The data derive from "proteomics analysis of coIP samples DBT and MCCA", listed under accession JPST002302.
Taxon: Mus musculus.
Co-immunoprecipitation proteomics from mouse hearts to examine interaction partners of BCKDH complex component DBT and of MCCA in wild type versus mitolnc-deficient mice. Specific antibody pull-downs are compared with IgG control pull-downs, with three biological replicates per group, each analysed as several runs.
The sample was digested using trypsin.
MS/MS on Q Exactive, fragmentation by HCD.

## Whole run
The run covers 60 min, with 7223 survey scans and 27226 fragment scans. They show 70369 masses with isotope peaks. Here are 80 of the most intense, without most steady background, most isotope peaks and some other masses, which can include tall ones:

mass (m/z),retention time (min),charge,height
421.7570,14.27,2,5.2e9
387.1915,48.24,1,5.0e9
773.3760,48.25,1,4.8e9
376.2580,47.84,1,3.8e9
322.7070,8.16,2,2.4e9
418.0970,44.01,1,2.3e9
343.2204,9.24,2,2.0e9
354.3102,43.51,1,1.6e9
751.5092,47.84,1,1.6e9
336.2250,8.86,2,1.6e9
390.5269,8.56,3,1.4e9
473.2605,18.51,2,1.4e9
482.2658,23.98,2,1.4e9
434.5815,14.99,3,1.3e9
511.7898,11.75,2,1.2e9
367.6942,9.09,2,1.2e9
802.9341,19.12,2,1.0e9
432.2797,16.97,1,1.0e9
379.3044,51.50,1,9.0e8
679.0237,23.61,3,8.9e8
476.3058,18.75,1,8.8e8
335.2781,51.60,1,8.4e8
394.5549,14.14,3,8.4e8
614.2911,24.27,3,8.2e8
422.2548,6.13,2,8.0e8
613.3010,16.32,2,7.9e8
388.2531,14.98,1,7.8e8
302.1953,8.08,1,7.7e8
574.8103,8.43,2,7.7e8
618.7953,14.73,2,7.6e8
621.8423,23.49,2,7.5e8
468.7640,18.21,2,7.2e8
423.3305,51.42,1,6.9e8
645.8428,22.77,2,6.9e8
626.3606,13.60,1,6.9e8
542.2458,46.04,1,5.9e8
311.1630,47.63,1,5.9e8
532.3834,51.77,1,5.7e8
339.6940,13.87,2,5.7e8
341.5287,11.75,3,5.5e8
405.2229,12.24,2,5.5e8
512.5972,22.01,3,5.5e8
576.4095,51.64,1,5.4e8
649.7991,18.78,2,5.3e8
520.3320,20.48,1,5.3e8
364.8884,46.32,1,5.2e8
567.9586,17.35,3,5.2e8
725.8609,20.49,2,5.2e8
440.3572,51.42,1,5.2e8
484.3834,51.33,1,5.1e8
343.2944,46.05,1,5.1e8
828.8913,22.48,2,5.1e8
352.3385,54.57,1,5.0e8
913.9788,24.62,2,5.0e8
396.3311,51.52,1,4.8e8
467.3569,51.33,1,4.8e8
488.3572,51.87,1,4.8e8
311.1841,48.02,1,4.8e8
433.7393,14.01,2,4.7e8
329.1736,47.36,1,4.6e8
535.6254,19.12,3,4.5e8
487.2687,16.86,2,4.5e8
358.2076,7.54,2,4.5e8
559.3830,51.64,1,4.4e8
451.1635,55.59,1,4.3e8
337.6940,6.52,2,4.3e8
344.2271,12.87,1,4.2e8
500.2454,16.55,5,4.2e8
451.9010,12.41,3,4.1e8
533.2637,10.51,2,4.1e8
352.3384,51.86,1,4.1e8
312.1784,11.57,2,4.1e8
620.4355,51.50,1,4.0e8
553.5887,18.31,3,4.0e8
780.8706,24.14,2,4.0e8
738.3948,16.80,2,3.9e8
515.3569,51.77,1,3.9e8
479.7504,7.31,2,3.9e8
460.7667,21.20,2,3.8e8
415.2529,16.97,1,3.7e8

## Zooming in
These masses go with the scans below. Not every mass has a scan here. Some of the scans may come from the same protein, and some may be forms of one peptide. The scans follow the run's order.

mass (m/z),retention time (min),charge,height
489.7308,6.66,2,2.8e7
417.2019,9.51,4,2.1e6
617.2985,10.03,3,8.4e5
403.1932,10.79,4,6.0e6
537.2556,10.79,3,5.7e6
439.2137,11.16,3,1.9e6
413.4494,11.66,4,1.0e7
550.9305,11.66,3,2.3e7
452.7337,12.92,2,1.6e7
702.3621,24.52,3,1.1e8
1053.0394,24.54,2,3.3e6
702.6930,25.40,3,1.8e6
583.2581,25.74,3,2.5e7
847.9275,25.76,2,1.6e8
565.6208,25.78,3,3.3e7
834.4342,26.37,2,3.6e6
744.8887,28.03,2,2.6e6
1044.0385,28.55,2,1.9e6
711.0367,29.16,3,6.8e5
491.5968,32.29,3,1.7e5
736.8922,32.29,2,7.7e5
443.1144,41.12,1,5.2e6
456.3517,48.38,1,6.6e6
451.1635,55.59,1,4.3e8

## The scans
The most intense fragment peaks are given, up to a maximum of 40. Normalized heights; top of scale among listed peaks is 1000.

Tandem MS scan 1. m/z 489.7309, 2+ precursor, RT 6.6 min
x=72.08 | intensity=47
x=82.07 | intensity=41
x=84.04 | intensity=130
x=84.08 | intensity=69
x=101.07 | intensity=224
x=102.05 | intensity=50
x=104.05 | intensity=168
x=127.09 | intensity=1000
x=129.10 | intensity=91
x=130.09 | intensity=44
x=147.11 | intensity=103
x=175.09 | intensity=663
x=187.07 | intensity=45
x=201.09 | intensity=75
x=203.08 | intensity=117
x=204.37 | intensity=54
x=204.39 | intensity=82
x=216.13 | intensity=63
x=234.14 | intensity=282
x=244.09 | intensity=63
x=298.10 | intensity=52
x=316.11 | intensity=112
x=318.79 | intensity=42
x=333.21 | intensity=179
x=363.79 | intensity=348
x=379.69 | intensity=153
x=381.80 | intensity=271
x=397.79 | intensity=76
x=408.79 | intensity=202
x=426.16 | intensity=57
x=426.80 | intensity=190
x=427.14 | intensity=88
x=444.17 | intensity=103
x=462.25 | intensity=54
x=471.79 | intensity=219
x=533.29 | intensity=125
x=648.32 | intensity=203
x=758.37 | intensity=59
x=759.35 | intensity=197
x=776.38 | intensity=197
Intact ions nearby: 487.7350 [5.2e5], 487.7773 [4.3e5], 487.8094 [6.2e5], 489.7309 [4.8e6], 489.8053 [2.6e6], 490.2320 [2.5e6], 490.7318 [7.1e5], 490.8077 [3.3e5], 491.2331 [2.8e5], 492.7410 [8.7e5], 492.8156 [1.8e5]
Top hit: AMQDAEVSK
Reliability: 99%
Source protein: Stress-70 protein, mitochondrial (Hspa9, P38647)
Fragment matches: [(175.09, "a2+"), (234.14, "y2+"), (101.07, "Q immonium"), (648.32, "y6+"), (776.38, "y7+"), (759.35, "y7-NH3+"), (333.21, "y3+"), (104.05, "M immonium"), (379.69, "y7-H2O++"), (84.04, "E-H2O immonium"), (533.29, "y5+"), (203.08, "b2+"), (316.11, "internal DAE"), (147.11, "y1+"), (444.17, "internal QDAE"), (129.10, "y1-H2O+"), (201.09, "internal AE"), (84.08, "K-NH3 immonium"), (216.13, "y2-H2O+"), (244.09, "internal QD"), (758.37, "y7-H2O+"), (462.25, "y4+"), (298.10, "internal DAE-H2O"), (102.05, "E immonium"), (72.08, "V immonium"), (187.07, "internal DA"), (130.09, "y1-NH3+")]

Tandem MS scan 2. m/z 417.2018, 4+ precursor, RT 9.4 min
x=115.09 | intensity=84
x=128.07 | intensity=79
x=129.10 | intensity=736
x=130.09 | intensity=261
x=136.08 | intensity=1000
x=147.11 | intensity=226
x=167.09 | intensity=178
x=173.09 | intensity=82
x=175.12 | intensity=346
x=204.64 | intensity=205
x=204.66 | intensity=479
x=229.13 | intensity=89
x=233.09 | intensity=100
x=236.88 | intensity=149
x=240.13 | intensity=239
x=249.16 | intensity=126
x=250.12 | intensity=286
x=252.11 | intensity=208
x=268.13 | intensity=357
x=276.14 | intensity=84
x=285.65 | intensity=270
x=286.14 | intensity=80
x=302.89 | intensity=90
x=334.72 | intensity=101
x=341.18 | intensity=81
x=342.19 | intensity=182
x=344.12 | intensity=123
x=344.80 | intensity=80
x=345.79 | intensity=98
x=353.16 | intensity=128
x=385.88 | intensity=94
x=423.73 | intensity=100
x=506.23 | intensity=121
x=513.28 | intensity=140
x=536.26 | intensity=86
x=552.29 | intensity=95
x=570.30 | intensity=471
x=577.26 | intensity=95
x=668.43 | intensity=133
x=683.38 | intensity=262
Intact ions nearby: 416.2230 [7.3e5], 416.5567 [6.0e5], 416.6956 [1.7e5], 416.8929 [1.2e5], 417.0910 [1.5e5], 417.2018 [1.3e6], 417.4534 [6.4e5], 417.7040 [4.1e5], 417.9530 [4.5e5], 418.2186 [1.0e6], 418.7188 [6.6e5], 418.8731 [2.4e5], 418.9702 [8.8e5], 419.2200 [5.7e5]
Top hit: M[Oxidation]KETAENYLGH[Carbamidomethyl]TAK
Reliability: 70%
Source protein: Stress-70 protein, mitochondrial (Hspa9, P38647), if the peptide is right
Fragment matches: [(136.08, "Y immonium"), (129.10, "y1-H2O+"), (570.30, "y5+"), (285.65, "y5++"), (683.38, "y6+"), (130.09, "y1-NH3+"), (147.11, "y1+"), (252.11, "internal GH[Carbamidomethyl]"), (342.19, "y6++"), (513.28, "y4+"), (353.16, "internal GH[Carbamidomethyl]T"), (506.23, "b4+"), (423.73, "y7++"), (552.29, "y5-H2O+"), (577.26, "b5+"), (536.26, "y9-H2O++"), (276.14, "b2+"), (173.09, "internal TA"), (341.18, "b3-CH4SO+")]

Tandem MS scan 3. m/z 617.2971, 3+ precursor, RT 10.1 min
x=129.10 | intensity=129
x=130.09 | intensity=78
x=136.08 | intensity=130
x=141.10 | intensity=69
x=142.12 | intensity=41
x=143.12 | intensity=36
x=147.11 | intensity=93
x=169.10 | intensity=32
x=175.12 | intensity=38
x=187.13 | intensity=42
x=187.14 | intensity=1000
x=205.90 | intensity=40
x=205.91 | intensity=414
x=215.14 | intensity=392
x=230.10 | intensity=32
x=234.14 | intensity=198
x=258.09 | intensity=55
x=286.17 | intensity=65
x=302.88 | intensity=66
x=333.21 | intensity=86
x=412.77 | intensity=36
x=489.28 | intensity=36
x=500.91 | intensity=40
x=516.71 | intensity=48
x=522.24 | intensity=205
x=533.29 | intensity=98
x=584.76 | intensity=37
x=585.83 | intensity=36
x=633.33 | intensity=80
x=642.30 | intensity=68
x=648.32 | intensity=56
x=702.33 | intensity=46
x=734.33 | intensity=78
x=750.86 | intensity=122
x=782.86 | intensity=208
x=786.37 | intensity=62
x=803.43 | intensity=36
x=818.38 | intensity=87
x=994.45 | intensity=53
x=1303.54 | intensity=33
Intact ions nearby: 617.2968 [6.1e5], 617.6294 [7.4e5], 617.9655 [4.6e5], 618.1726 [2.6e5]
Relative to scan 1, the neutral mass is about 871.42 Da heavier. Shared peaks include that scan's y1+, y2+, y3+, y5+ and y6+.
Top hit: TIAPC[Carbamidomethyl]QK[Carbamidomethyl]AM[Oxidation]QDAEVSK
Reliability: 75%
Source protein: Stress-70 protein, mitochondrial (Hspa9, P38647), if the peptide is right
Fragment matches: [(187.14, "a2+"), (215.14, "b2+"), (782.86, "y13++"), (522.24, "y13+++"), (234.14, "y2+"), (129.10, "y1-H2O+"), (750.86, "y13-CH4SO++"), (533.29, "y5+"), (147.11, "y1+"), (818.38, "y14++"), (333.21, "y3+"), (734.33, "y12++"), (130.09, "y1-NH3+"), (141.10, "internal AP-CO"), (642.30, "internal PC[Carbamidomethyl]QK[Carbamidomethyl]A"), (286.17, "b3+"), (786.37, "y14-CH4SO++"), (648.32, "y6+"), (258.09, "internal PC[Carbamidomethyl]"), (994.45, "y9+"), (702.33, "y12-CH4SO++"), (169.10, "internal AP"), (230.10, "internal PC[Carbamidomethyl]-CO")]

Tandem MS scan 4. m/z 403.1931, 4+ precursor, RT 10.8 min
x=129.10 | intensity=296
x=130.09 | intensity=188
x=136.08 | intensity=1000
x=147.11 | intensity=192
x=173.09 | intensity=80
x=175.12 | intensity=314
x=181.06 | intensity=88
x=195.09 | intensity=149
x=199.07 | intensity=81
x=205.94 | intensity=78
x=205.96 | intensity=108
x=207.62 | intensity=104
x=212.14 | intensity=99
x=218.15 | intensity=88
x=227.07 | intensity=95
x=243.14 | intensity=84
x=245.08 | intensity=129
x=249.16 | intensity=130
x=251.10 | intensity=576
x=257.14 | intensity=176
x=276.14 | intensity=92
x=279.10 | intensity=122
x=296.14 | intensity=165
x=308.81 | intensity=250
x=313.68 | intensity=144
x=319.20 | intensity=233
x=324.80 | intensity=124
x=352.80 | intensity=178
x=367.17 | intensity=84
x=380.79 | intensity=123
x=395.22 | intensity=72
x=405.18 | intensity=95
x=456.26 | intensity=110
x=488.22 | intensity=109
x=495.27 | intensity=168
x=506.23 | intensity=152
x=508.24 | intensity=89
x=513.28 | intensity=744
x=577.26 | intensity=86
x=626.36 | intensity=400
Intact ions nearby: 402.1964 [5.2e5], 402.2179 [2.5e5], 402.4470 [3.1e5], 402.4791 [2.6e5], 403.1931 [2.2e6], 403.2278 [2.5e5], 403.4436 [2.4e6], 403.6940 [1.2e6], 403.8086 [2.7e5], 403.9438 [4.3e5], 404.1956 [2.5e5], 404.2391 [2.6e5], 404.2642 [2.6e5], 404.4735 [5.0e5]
Top hit: M[Oxidation]KETAEN[Deamidated]YLGHTAK
Reliability: 95%
Source protein: Stress-70 protein, mitochondrial (Hspa9, P38647)
Fragment matches: [(136.08, "Y immonium"), (513.28, "y5+"), (251.10, "internal N[Deamidated]Y-CO"), (626.36, "y6+"), (129.10, "y1-H2O+"), (319.20, "y3+"), (147.11, "y1+"), (130.09, "y1-NH3+"), (257.14, "y5++"), (495.27, "y5-H2O+"), (296.14, "internal GHT"), (506.23, "b4+"), (195.09, "internal GH"), (313.68, "y6++"), (245.08, "internal EN[Deamidated]"), (279.10, "internal N[Deamidated]Y"), (456.26, "y4+"), (488.22, "b4-H2O+"), (212.14, "b2-CH4SO+"), (405.18, "b3+"), (227.07, "internal EN[Deamidated]-H2O"), (276.14, "b2+"), (508.24, "y9-H2O++"), (218.15, "y2+"), (577.26, "b5+"), (367.17, "internal GHTA"), (173.09, "internal TA"), (395.22, "y7++")]

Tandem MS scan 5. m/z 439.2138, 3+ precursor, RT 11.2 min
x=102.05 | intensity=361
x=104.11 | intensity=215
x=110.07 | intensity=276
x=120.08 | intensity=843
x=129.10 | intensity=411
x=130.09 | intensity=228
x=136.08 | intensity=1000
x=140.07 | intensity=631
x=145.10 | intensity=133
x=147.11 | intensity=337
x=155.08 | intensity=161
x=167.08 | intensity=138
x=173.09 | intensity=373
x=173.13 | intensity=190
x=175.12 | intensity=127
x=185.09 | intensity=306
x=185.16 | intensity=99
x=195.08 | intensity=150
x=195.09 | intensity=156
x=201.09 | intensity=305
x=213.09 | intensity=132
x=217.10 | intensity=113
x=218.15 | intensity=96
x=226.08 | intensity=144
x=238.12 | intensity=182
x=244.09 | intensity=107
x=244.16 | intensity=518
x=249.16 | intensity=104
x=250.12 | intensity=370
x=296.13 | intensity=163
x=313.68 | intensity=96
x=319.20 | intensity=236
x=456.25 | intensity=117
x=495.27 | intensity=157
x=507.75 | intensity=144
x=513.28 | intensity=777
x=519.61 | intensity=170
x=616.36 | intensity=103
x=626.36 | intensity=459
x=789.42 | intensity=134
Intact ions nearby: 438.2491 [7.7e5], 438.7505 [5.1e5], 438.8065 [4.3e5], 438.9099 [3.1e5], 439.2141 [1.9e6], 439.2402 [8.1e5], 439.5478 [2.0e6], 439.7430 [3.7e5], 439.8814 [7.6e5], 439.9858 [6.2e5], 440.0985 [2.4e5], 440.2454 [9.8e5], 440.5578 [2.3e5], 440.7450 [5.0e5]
Top hit: ETAE[Dehydrated]NYLGHTAK
Reliability: 45%
Close rivals: E[Dehydrated]TAENYLGHTAK, probability 30%; ET[Dehydrated]AENYLGHTAK, probability 15%
The peaks do not settle the modification site.
Source protein: Stress-70 protein, mitochondrial (Hspa9, P38647)
Fragment matches for the leading candidate: [(136.08, "Y immonium"), (513.28, "y5+"), (626.36, "y6+"), (129.10, "y1-H2O+"), (173.09, "internal TA"), (102.05, "a1+"), (147.11, "y1+"), (110.07, "H immonium"), (319.20, "y3+"), (130.09, "y1-NH3+"), (296.13, "internal GHT"), (155.08, "internal TA-H2O"), (495.27, "y5-H2O+"), (195.09, "internal GH"), (226.08, "internal E[Dehydrated]N"), (507.75, "y9++"), (789.42, "y7+"), (145.10, "internal TA-CO"), (213.09, "b2-H2O+"), (456.25, "y4+"), (313.68, "y6++"), (218.15, "y2+")]

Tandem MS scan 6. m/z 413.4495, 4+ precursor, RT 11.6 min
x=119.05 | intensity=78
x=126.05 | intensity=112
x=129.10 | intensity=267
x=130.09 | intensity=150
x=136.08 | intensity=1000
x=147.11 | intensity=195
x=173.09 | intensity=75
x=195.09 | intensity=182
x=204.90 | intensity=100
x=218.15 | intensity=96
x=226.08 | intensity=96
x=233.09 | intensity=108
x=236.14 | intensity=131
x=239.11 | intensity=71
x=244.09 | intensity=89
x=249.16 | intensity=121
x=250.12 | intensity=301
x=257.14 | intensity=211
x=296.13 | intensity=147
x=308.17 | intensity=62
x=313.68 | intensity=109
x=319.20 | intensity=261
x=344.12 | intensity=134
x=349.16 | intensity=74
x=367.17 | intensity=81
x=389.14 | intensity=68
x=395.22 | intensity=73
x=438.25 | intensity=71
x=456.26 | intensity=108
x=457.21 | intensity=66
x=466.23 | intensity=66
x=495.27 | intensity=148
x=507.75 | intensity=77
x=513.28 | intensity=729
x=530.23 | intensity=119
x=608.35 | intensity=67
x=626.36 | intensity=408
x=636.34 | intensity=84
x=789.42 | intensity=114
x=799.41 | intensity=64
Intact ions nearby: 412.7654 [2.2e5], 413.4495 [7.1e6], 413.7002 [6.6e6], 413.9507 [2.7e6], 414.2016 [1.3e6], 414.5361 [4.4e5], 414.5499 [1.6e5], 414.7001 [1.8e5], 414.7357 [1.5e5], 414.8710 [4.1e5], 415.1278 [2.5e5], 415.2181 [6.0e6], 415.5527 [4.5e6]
Relative to scan 4, this peptide measures about 41.03 Da heavier. Shared peaks include scan 4's y2+, y3+, y4+, y5+, y5++, y6+, y6++ and y7++.
Top hit: [Acetyl]-M[Oxidation]KETAENYLGHTAK
Reliability: 90%
Source protein: Stress-70 protein, mitochondrial (Hspa9, P38647)
Fragment matches: [(136.08, "Y immonium"), (513.28, "y5+"), (626.36, "y6+"), (129.10, "y1-H2O+"), (319.20, "y3+"), (257.14, "y5++"), (147.11, "y1+"), (195.09, "internal GH"), (130.09, "y1-NH3+"), (495.27, "y5-H2O+"), (296.13, "internal GHT"), (530.23, "b4-H2O+"), (789.42, "y7+"), (313.68, "y6++"), (456.26, "y4+"), (218.15, "y2+"), (226.08, "internal EN-H2O"), (244.09, "internal EN"), (367.17, "internal GHTA"), (507.75, "y9-H2O++"), (173.09, "internal TA"), (395.22, "y7++"), (239.11, "internal HT"), (438.25, "y4-H2O+"), (608.35, "y6-H2O+"), (308.17, "internal LGH")]

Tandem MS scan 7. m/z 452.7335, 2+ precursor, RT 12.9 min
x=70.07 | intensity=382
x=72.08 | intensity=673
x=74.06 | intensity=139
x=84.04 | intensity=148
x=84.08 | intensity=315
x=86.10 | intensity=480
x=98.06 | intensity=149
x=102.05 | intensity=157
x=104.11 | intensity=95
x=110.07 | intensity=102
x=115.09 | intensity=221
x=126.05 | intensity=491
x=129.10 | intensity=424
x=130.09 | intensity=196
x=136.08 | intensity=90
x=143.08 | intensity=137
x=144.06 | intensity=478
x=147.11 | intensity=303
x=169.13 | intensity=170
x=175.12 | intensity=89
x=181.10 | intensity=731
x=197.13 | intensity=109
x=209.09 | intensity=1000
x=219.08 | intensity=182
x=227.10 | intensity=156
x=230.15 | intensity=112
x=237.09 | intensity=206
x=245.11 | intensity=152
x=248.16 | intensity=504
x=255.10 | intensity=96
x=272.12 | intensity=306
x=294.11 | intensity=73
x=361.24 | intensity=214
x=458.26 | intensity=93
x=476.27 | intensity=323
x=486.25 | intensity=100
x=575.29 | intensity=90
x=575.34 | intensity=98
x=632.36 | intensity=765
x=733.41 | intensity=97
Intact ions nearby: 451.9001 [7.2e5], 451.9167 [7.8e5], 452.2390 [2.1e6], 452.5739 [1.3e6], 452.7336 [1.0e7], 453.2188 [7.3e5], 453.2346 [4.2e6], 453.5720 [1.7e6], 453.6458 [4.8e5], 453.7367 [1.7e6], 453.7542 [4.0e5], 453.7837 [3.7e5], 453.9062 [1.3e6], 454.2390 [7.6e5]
Top hit: [Acetyl]-ETGVDLTK
Reliability: 85%
Source protein: Stress-70 protein, mitochondrial (Hspa9, P38647)
Fragment matches: [(632.36, "y6+"), (72.08, "V immonium"), (248.16, "y2+"), (86.10, "L/I immonium"), (144.06, "a1+"), (129.10, "y1-H2O+"), (476.27, "y4+"), (84.08, "K-NH3 immonium"), (272.12, "internal GVD"), (147.11, "y1+"), (361.24, "y3+"), (130.09, "y1-NH3+"), (102.05, "E immonium"), (245.11, "a2+"), (84.04, "E-H2O immonium"), (74.06, "T immonium"), (230.15, "y2-H2O+"), (575.34, "y5+"), (733.41, "y7+"), (255.10, "b2-H2O+"), (458.26, "y4-H2O+")]

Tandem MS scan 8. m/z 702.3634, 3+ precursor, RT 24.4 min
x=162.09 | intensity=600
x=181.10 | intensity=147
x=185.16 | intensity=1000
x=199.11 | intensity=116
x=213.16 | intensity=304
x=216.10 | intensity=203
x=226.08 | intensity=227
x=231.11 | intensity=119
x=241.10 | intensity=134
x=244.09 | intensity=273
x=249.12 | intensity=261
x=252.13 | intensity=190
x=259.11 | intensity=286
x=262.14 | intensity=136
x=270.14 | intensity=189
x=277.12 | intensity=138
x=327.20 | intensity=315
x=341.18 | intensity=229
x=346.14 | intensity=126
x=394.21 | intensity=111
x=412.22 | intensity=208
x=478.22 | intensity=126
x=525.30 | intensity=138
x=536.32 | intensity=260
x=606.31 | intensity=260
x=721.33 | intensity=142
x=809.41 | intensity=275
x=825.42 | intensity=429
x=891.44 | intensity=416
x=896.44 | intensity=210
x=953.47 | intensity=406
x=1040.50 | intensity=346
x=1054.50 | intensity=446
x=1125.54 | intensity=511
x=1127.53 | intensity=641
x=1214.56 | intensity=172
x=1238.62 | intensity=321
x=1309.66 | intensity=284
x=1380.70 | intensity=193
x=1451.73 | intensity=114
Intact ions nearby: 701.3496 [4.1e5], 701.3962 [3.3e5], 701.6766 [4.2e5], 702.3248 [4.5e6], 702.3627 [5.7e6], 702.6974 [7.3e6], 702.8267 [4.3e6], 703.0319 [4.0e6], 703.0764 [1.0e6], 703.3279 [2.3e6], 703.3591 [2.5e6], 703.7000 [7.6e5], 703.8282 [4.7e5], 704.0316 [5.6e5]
Top hit: VINEPTAAALAYGLDKSEDK
Reliability: 99%
Source protein: Stress-70 protein, mitochondrial (Hspa9, P38647)
Fragment matches: [(185.16, "a2+"), (1125.54, "y10+"), (1054.50, "y9+"), (825.42, "y16++"), (891.44, "y8+"), (1238.62, "y11+"), (327.20, "b3+"), (213.16, "b2+"), (1309.66, "y12+"), (244.09, "internal NE"), (606.31, "y5+"), (341.18, "internal PTAA"), (226.08, "internal NE-H2O"), (412.22, "internal PTAAA"), (216.10, "internal NE-CO"), (1380.70, "y13+"), (252.13, "internal PTA-H2O"), (270.14, "internal PTA"), (181.10, "internal PT-H2O"), (721.33, "y6+"), (525.30, "internal PTAAAL"), (262.14, "y2+"), (478.22, "y4+"), (199.11, "internal PT"), (1451.73, "y14+")]

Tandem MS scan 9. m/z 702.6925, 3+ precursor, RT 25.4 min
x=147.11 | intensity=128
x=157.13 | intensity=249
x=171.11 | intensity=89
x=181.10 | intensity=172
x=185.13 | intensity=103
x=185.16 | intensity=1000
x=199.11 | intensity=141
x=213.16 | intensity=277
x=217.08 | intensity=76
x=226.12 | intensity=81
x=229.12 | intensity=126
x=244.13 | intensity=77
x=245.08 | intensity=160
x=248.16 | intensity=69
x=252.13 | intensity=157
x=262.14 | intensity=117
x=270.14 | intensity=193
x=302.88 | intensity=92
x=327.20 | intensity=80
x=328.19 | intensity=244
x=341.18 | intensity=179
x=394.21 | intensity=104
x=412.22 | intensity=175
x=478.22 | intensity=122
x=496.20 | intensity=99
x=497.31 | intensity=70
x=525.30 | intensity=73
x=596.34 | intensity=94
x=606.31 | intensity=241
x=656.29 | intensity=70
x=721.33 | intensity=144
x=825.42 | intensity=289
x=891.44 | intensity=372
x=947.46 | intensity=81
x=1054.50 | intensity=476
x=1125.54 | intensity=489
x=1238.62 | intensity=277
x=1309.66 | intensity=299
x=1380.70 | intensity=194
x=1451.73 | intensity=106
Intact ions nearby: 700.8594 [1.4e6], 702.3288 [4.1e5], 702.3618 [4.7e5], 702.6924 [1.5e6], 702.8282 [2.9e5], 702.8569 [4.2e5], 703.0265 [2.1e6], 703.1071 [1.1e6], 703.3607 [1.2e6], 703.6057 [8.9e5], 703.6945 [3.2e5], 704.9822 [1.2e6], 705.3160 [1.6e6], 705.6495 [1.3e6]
Compared with scan 8, this peptide measures about 0.99 Da heavier. Recurring here: scan 8's y8+, y9+, y10+, y11+, y12+, y13+, y14+ and y16++. Shifted by that mass: that scan's b3+ to 328.19.
Top hit: VIN[Deamidated]EPTAAALAYGLDKSEDK
Reliability: 95%
Source protein: Stress-70 protein, mitochondrial (Hspa9, P38647)
Fragment matches: [(185.16, "a2+"), (1125.54, "y10+"), (1054.50, "y9+"), (891.44, "y8+"), (1309.66, "y12+"), (825.42, "y16++"), (1238.62, "y11+"), (213.16, "b2+"), (157.13, "internal AL-CO"), (328.19, "b3+"), (606.31, "y5+"), (1380.70, "y13+"), (270.14, "internal PTA"), (341.18, "internal PTAA"), (412.22, "internal PTAAA"), (181.10, "internal PT-H2O"), (245.08, "internal N[Deamidated]E"), (252.13, "internal PTA-H2O"), (721.33, "y6+"), (199.11, "internal PT"), (147.11, "y1+"), (229.12, "internal IN[Deamidated]"), (478.22, "y4+"), (262.14, "y2+"), (1451.73, "y14+"), (185.13, "internal AL"), (171.11, "internal GL"), (947.46, "y18++"), (327.20, "internal AAAL"), (244.13, "y2-H2O+"), (217.08, "internal SE"), (525.30, "internal PTAAAL")]

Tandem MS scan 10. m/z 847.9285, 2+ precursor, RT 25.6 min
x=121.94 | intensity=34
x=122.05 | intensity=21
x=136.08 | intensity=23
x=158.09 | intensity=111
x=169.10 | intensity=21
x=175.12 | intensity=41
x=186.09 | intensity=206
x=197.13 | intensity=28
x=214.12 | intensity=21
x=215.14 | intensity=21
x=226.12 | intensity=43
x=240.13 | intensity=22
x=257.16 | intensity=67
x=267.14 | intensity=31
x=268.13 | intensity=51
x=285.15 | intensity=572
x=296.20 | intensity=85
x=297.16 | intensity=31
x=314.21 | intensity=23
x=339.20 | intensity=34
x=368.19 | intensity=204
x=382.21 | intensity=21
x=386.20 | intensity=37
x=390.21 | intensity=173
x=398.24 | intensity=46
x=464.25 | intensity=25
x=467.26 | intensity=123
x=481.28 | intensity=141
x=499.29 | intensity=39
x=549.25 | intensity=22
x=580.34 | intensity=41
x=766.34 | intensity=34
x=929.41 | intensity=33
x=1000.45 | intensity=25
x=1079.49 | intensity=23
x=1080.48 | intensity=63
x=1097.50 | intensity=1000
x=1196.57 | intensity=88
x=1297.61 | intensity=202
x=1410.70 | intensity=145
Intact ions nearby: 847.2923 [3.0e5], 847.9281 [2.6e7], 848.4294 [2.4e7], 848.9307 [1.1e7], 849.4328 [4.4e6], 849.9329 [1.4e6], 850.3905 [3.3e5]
Top hit: NAVITVPAYFNDSQR
Reliability: 99%
Source protein: Stress-70 protein, mitochondrial (Hspa9, P38647) (or a close relative)
Fragment matches: [(1097.50, "y9+"), (285.15, "b3+"), (186.09, "b2+"), (1297.61, "y11+"), (390.21, "y3+"), (1410.70, "y12+"), (481.28, "b5-H2O+"), (158.09, "a2+"), (1196.57, "y10+"), (296.20, "internal VIT-H2O"), (257.16, "a3+"), (1080.48, "y9-NH3+"), (268.13, "b3-NH3+"), (398.24, "b4+"), (175.12, "y1+"), (580.34, "b6-H2O+"), (499.29, "b5+"), (766.34, "y6+"), (929.41, "y7+"), (267.14, "b3-H2O+"), (197.13, "internal VP"), (1000.45, "y8+"), (314.21, "internal VIT"), (1079.49, "y9-H2O+"), (136.08, "Y immonium"), (549.25, "y9++"), (215.14, "internal IT"), (169.10, "internal PA")]

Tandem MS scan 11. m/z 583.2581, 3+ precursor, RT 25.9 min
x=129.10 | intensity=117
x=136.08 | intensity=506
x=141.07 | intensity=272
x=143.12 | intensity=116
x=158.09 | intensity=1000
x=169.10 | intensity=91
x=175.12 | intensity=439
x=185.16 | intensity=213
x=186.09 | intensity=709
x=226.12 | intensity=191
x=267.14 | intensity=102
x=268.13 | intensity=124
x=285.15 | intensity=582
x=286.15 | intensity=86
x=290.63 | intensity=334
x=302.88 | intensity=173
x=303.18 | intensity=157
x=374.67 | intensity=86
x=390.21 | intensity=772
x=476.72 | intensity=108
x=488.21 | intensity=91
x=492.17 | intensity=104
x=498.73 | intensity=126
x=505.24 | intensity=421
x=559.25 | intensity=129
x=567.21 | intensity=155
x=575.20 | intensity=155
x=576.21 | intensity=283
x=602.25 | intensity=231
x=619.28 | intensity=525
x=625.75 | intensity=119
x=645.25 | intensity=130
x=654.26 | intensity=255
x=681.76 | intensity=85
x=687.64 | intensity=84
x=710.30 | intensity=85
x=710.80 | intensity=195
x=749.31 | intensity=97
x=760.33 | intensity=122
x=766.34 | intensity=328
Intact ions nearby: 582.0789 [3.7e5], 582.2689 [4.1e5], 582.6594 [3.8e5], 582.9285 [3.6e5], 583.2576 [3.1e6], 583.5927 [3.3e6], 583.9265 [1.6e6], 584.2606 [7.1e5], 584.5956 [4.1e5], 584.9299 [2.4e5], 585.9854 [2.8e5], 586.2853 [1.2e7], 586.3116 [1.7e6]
Top hit: no reliable match

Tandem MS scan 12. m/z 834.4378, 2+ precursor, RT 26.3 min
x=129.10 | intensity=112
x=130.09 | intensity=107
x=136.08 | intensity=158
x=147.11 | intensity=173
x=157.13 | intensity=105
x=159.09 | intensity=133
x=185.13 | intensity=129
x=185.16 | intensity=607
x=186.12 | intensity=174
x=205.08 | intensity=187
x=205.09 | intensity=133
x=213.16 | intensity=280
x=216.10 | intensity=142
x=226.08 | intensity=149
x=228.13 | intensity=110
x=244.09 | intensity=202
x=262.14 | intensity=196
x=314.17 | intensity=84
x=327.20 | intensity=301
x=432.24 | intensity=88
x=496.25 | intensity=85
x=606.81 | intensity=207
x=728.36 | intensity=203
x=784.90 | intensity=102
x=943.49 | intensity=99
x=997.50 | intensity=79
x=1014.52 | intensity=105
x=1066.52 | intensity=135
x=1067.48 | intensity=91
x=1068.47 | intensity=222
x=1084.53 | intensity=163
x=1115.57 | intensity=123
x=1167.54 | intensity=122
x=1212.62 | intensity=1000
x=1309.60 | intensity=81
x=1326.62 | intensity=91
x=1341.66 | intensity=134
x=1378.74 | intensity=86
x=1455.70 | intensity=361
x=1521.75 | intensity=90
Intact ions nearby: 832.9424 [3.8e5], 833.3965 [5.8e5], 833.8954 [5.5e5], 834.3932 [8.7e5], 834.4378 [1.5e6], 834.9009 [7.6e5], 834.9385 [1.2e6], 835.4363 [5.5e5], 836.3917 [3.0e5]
Top hit: unidentified

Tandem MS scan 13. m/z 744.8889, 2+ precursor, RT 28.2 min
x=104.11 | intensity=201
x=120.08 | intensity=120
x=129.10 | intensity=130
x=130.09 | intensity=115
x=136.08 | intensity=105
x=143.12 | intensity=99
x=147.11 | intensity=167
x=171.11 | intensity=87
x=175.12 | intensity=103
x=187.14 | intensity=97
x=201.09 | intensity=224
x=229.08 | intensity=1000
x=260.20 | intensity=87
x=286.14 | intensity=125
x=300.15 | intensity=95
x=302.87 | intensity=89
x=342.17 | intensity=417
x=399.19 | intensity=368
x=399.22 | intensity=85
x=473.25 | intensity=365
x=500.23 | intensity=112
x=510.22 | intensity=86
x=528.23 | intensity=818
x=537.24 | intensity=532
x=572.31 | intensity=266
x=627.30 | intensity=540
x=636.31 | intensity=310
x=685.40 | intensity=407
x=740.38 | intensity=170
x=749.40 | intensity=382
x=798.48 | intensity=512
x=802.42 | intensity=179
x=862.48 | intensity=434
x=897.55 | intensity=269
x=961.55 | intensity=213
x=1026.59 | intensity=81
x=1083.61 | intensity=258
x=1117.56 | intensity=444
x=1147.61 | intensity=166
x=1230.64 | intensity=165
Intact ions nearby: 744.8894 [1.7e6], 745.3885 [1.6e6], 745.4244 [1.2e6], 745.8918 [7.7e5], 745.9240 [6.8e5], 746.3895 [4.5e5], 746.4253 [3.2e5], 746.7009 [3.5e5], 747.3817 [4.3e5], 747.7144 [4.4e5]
Top hit: [Delta:H(2)C(2)]-SDIGEVILVGGM[Oxidation]TR
Reliability: 90%
Source protein: Stress-70 protein, mitochondrial (Hspa9, P38647)
Fragment matches: [(229.08, "b2+"), (528.23, "b5+"), (627.30, "b6+"), (537.24, "y5+"), (798.48, "y8-CH4SO+"), (862.48, "y8+"), (342.17, "b3+"), (685.40, "y7-CH4SO+"), (749.40, "y7+"), (399.19, "b4+"), (473.25, "y5-CH4SO+"), (636.31, "y6+"), (897.55, "y9-CH4SO+"), (572.31, "y6-CH4SO+"), (1083.61, "y11-CH4SO+"), (201.09, "a2+"), (961.55, "y9+"), (740.38, "b7+"), (1147.61, "y11+"), (286.14, "internal DIG"), (500.23, "a5+"), (175.12, "y1+"), (143.12, "internal IG-CO"), (300.15, "internal IGE"), (171.11, "internal IG"), (510.22, "b5-H2O+"), (399.22, "internal IGEV"), (1026.59, "y10-CH4SO+")]

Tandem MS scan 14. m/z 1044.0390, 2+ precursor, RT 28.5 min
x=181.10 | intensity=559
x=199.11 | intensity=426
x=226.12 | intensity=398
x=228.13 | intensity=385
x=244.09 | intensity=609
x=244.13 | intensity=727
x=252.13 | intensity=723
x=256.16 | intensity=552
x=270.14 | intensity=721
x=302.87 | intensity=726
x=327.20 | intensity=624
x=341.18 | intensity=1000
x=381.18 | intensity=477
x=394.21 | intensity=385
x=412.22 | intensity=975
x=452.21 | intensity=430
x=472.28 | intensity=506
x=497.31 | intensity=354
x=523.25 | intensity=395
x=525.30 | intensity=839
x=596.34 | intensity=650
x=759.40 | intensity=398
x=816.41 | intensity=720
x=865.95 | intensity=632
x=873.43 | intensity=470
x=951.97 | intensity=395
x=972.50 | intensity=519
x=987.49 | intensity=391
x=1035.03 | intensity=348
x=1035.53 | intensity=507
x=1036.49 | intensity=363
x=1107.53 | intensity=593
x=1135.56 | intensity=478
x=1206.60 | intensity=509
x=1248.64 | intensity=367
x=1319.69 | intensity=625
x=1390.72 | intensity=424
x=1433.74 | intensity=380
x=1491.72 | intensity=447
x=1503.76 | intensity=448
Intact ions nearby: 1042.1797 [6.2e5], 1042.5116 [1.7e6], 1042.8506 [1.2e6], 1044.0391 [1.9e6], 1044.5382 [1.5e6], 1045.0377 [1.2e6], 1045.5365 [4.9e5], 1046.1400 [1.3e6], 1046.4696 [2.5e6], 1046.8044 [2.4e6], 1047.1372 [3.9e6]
Top hit: unknown

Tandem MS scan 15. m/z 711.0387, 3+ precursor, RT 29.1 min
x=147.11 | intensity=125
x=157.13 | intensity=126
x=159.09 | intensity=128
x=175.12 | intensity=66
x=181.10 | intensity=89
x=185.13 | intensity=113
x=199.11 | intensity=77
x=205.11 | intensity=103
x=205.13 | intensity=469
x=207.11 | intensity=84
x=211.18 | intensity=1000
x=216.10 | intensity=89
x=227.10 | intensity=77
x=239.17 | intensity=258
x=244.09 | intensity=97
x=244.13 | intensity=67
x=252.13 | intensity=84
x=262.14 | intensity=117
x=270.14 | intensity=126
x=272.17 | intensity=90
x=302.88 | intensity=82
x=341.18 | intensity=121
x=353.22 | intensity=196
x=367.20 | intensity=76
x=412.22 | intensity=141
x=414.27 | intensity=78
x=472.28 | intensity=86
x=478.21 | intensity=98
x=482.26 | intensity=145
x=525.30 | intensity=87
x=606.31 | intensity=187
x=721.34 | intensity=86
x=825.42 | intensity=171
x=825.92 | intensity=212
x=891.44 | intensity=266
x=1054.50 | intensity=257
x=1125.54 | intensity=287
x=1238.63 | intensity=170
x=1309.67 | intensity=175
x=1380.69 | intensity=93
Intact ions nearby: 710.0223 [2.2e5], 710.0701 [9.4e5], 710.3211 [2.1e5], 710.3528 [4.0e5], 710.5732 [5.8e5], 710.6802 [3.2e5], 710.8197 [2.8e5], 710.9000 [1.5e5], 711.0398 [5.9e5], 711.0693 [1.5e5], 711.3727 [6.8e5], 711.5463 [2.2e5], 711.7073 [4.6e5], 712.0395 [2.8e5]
Against scan 8, the neutral mass is about 26.03 Da heavier. The peaks in common include that scan's y6+, y8+, y9+, y10+, y11+, y12+, y13+ and y16++. Moved by the same mass: that scan's b3+ to 353.22.
Top hit: [Delta:H(2)C(2)]-VINEPTAAALAYGLDKSEDK
Reliability: 90%
Source protein: Stress-70 protein, mitochondrial (Hspa9, P38647)
Fragment matches: [(211.18, "a2+"), (1125.54, "y10+"), (891.44, "y8+"), (239.17, "b2+"), (1054.50, "y9+"), (825.92, "y16++ isotope"), (353.22, "b3+"), (606.31, "y5+"), (1309.67, "y12+"), (825.42, "y16++"), (1238.63, "y11+"), (482.26, "b4+"), (412.22, "internal PTAAA"), (157.13, "internal AL-CO"), (270.14, "internal PTA"), (147.11, "y1+"), (341.18, "internal PTAA"), (262.14, "y2+"), (185.13, "internal AL"), (478.21, "y4+"), (244.09, "internal NE"), (1380.69, "y13+"), (216.10, "internal NE-CO"), (181.10, "internal PT-H2O"), (525.30, "internal PTAAAL"), (721.34, "y6+"), (252.13, "internal PTA-H2O"), (227.10, "internal EP"), (199.11, "internal PT"), (244.13, "y2-H2O+")]

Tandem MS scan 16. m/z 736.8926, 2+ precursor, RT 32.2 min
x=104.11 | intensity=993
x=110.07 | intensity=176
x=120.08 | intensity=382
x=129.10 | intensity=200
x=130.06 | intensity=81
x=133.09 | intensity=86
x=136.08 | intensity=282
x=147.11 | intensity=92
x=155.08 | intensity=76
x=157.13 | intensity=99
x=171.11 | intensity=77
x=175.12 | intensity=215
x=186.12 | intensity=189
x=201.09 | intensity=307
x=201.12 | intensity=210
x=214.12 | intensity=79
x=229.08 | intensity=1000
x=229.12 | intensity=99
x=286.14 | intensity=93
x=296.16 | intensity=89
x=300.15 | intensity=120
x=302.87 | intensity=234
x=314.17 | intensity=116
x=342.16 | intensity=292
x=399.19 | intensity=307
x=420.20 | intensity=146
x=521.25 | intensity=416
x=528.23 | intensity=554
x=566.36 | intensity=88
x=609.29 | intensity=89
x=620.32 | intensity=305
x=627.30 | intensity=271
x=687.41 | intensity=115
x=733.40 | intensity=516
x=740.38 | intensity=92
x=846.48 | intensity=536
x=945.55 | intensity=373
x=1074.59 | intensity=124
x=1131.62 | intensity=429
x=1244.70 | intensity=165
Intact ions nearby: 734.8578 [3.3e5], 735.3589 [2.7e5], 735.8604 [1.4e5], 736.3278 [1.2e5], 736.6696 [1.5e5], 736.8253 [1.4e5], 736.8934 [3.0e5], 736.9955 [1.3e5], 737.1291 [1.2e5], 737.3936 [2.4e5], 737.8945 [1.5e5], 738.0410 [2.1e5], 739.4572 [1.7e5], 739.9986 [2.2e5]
Compared with scan 13, this peptide measures about 15.99 Da lighter. Shared peaks include that scan's b2+, b3+, b4+, b5+, b6+, b7+ and y1+. Shifted by that mass: scan 13's y5+ to 521.25, y6+ to 620.32, y7+ to 733.40, y8+ to 846.48, y9+ to 945.55.
Top hit: [Delta:H(2)C(2)]-SDIGEVILVGGMTR
Reliability: 85%
Source protein: Stress-70 protein, mitochondrial (Hspa9, P38647)
Fragment matches: [(229.08, "b2+"), (528.23, "b5+"), (846.48, "y8+"), (733.40, "y7+"), (1131.62, "y11+"), (521.25, "y5+"), (945.55, "y9+"), (399.19, "b4+"), (201.09, "a2+"), (620.32, "y6+"), (342.16, "b3+"), (627.30, "b6+"), (175.12, "y1+"), (201.12, "internal DI-CO"), (1244.70, "y12+"), (1074.59, "y10+"), (300.15, "internal IGE"), (314.17, "a3+"), (229.12, "internal DI"), (286.14, "internal DIG"), (740.38, "b7+"), (609.29, "b6-H2O+"), (214.12, "internal VGG"), (171.11, "internal IG")]

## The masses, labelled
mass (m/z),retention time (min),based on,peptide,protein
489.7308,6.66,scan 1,AMQDAEVSK,Hspa9
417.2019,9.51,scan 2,M[Oxidation]KETAENYLGH[Carbamidomethyl]TAK (uncertain),"Hspa9, if the peptide is right"
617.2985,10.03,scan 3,TIAPC[Carbamidomethyl]QK[Carbamidomethyl]AM[Oxidation]QDAEVSK (uncertain),"Hspa9, if the peptide is right"
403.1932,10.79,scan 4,M[Oxidation]KETAEN[Deamidated]YLGHTAK,Hspa9
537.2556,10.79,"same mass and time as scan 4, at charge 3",M[Oxidation]KETAEN[Deamidated]YLGHTAK,Hspa9
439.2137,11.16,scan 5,ETAE[Dehydrated]NYLGHTAK (site uncertain),Hspa9
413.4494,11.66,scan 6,[Acetyl]-M[Oxidation]KETAENYLGHTAK,Hspa9
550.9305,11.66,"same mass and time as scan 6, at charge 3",[Acetyl]-M[Oxidation]KETAENYLGHTAK,Hspa9
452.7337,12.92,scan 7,[Acetyl]-ETGVDLTK,Hspa9
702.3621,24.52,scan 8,VINEPTAAALAYGLDKSEDK,Hspa9
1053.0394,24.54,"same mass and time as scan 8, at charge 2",VINEPTAAALAYGLDKSEDK,Hspa9
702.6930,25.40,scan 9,VIN[Deamidated]EPTAAALAYGLDKSEDK,Hspa9
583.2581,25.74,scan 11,unlabelled,-
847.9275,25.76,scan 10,NAVITVPAYFNDSQR,Hspa9 (or a close relative)
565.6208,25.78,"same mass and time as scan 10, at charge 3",NAVITVPAYFNDSQR,Hspa9 (or a close relative)
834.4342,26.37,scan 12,unlabelled,-
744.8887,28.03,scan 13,[Delta:H(2)C(2)]-SDIGEVILVGGM[Oxidation]TR,Hspa9
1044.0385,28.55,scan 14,unlabelled,-
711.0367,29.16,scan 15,[Delta:H(2)C(2)]-VINEPTAAALAYGLDKSEDK,Hspa9
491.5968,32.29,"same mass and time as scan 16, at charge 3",[Delta:H(2)C(2)]-SDIGEVILVGGMTR,Hspa9
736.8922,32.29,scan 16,[Delta:H(2)C(2)]-SDIGEVILVGGMTR,Hspa9
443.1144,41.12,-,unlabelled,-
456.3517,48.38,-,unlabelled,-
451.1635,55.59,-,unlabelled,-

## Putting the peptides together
- Scans 1, 4, 5, 6, 7, 8, 9, 10, 13, 15 and 16: 7 peptides of Stress-70 protein, mitochondrial (Hspa9, P38647). These scans cover residues 174-202, 219-238, 293-300 and 369-391 of its 679 residues. 1 of the peptides could also come from a close relative. Scans 2 and 3 may belong here too.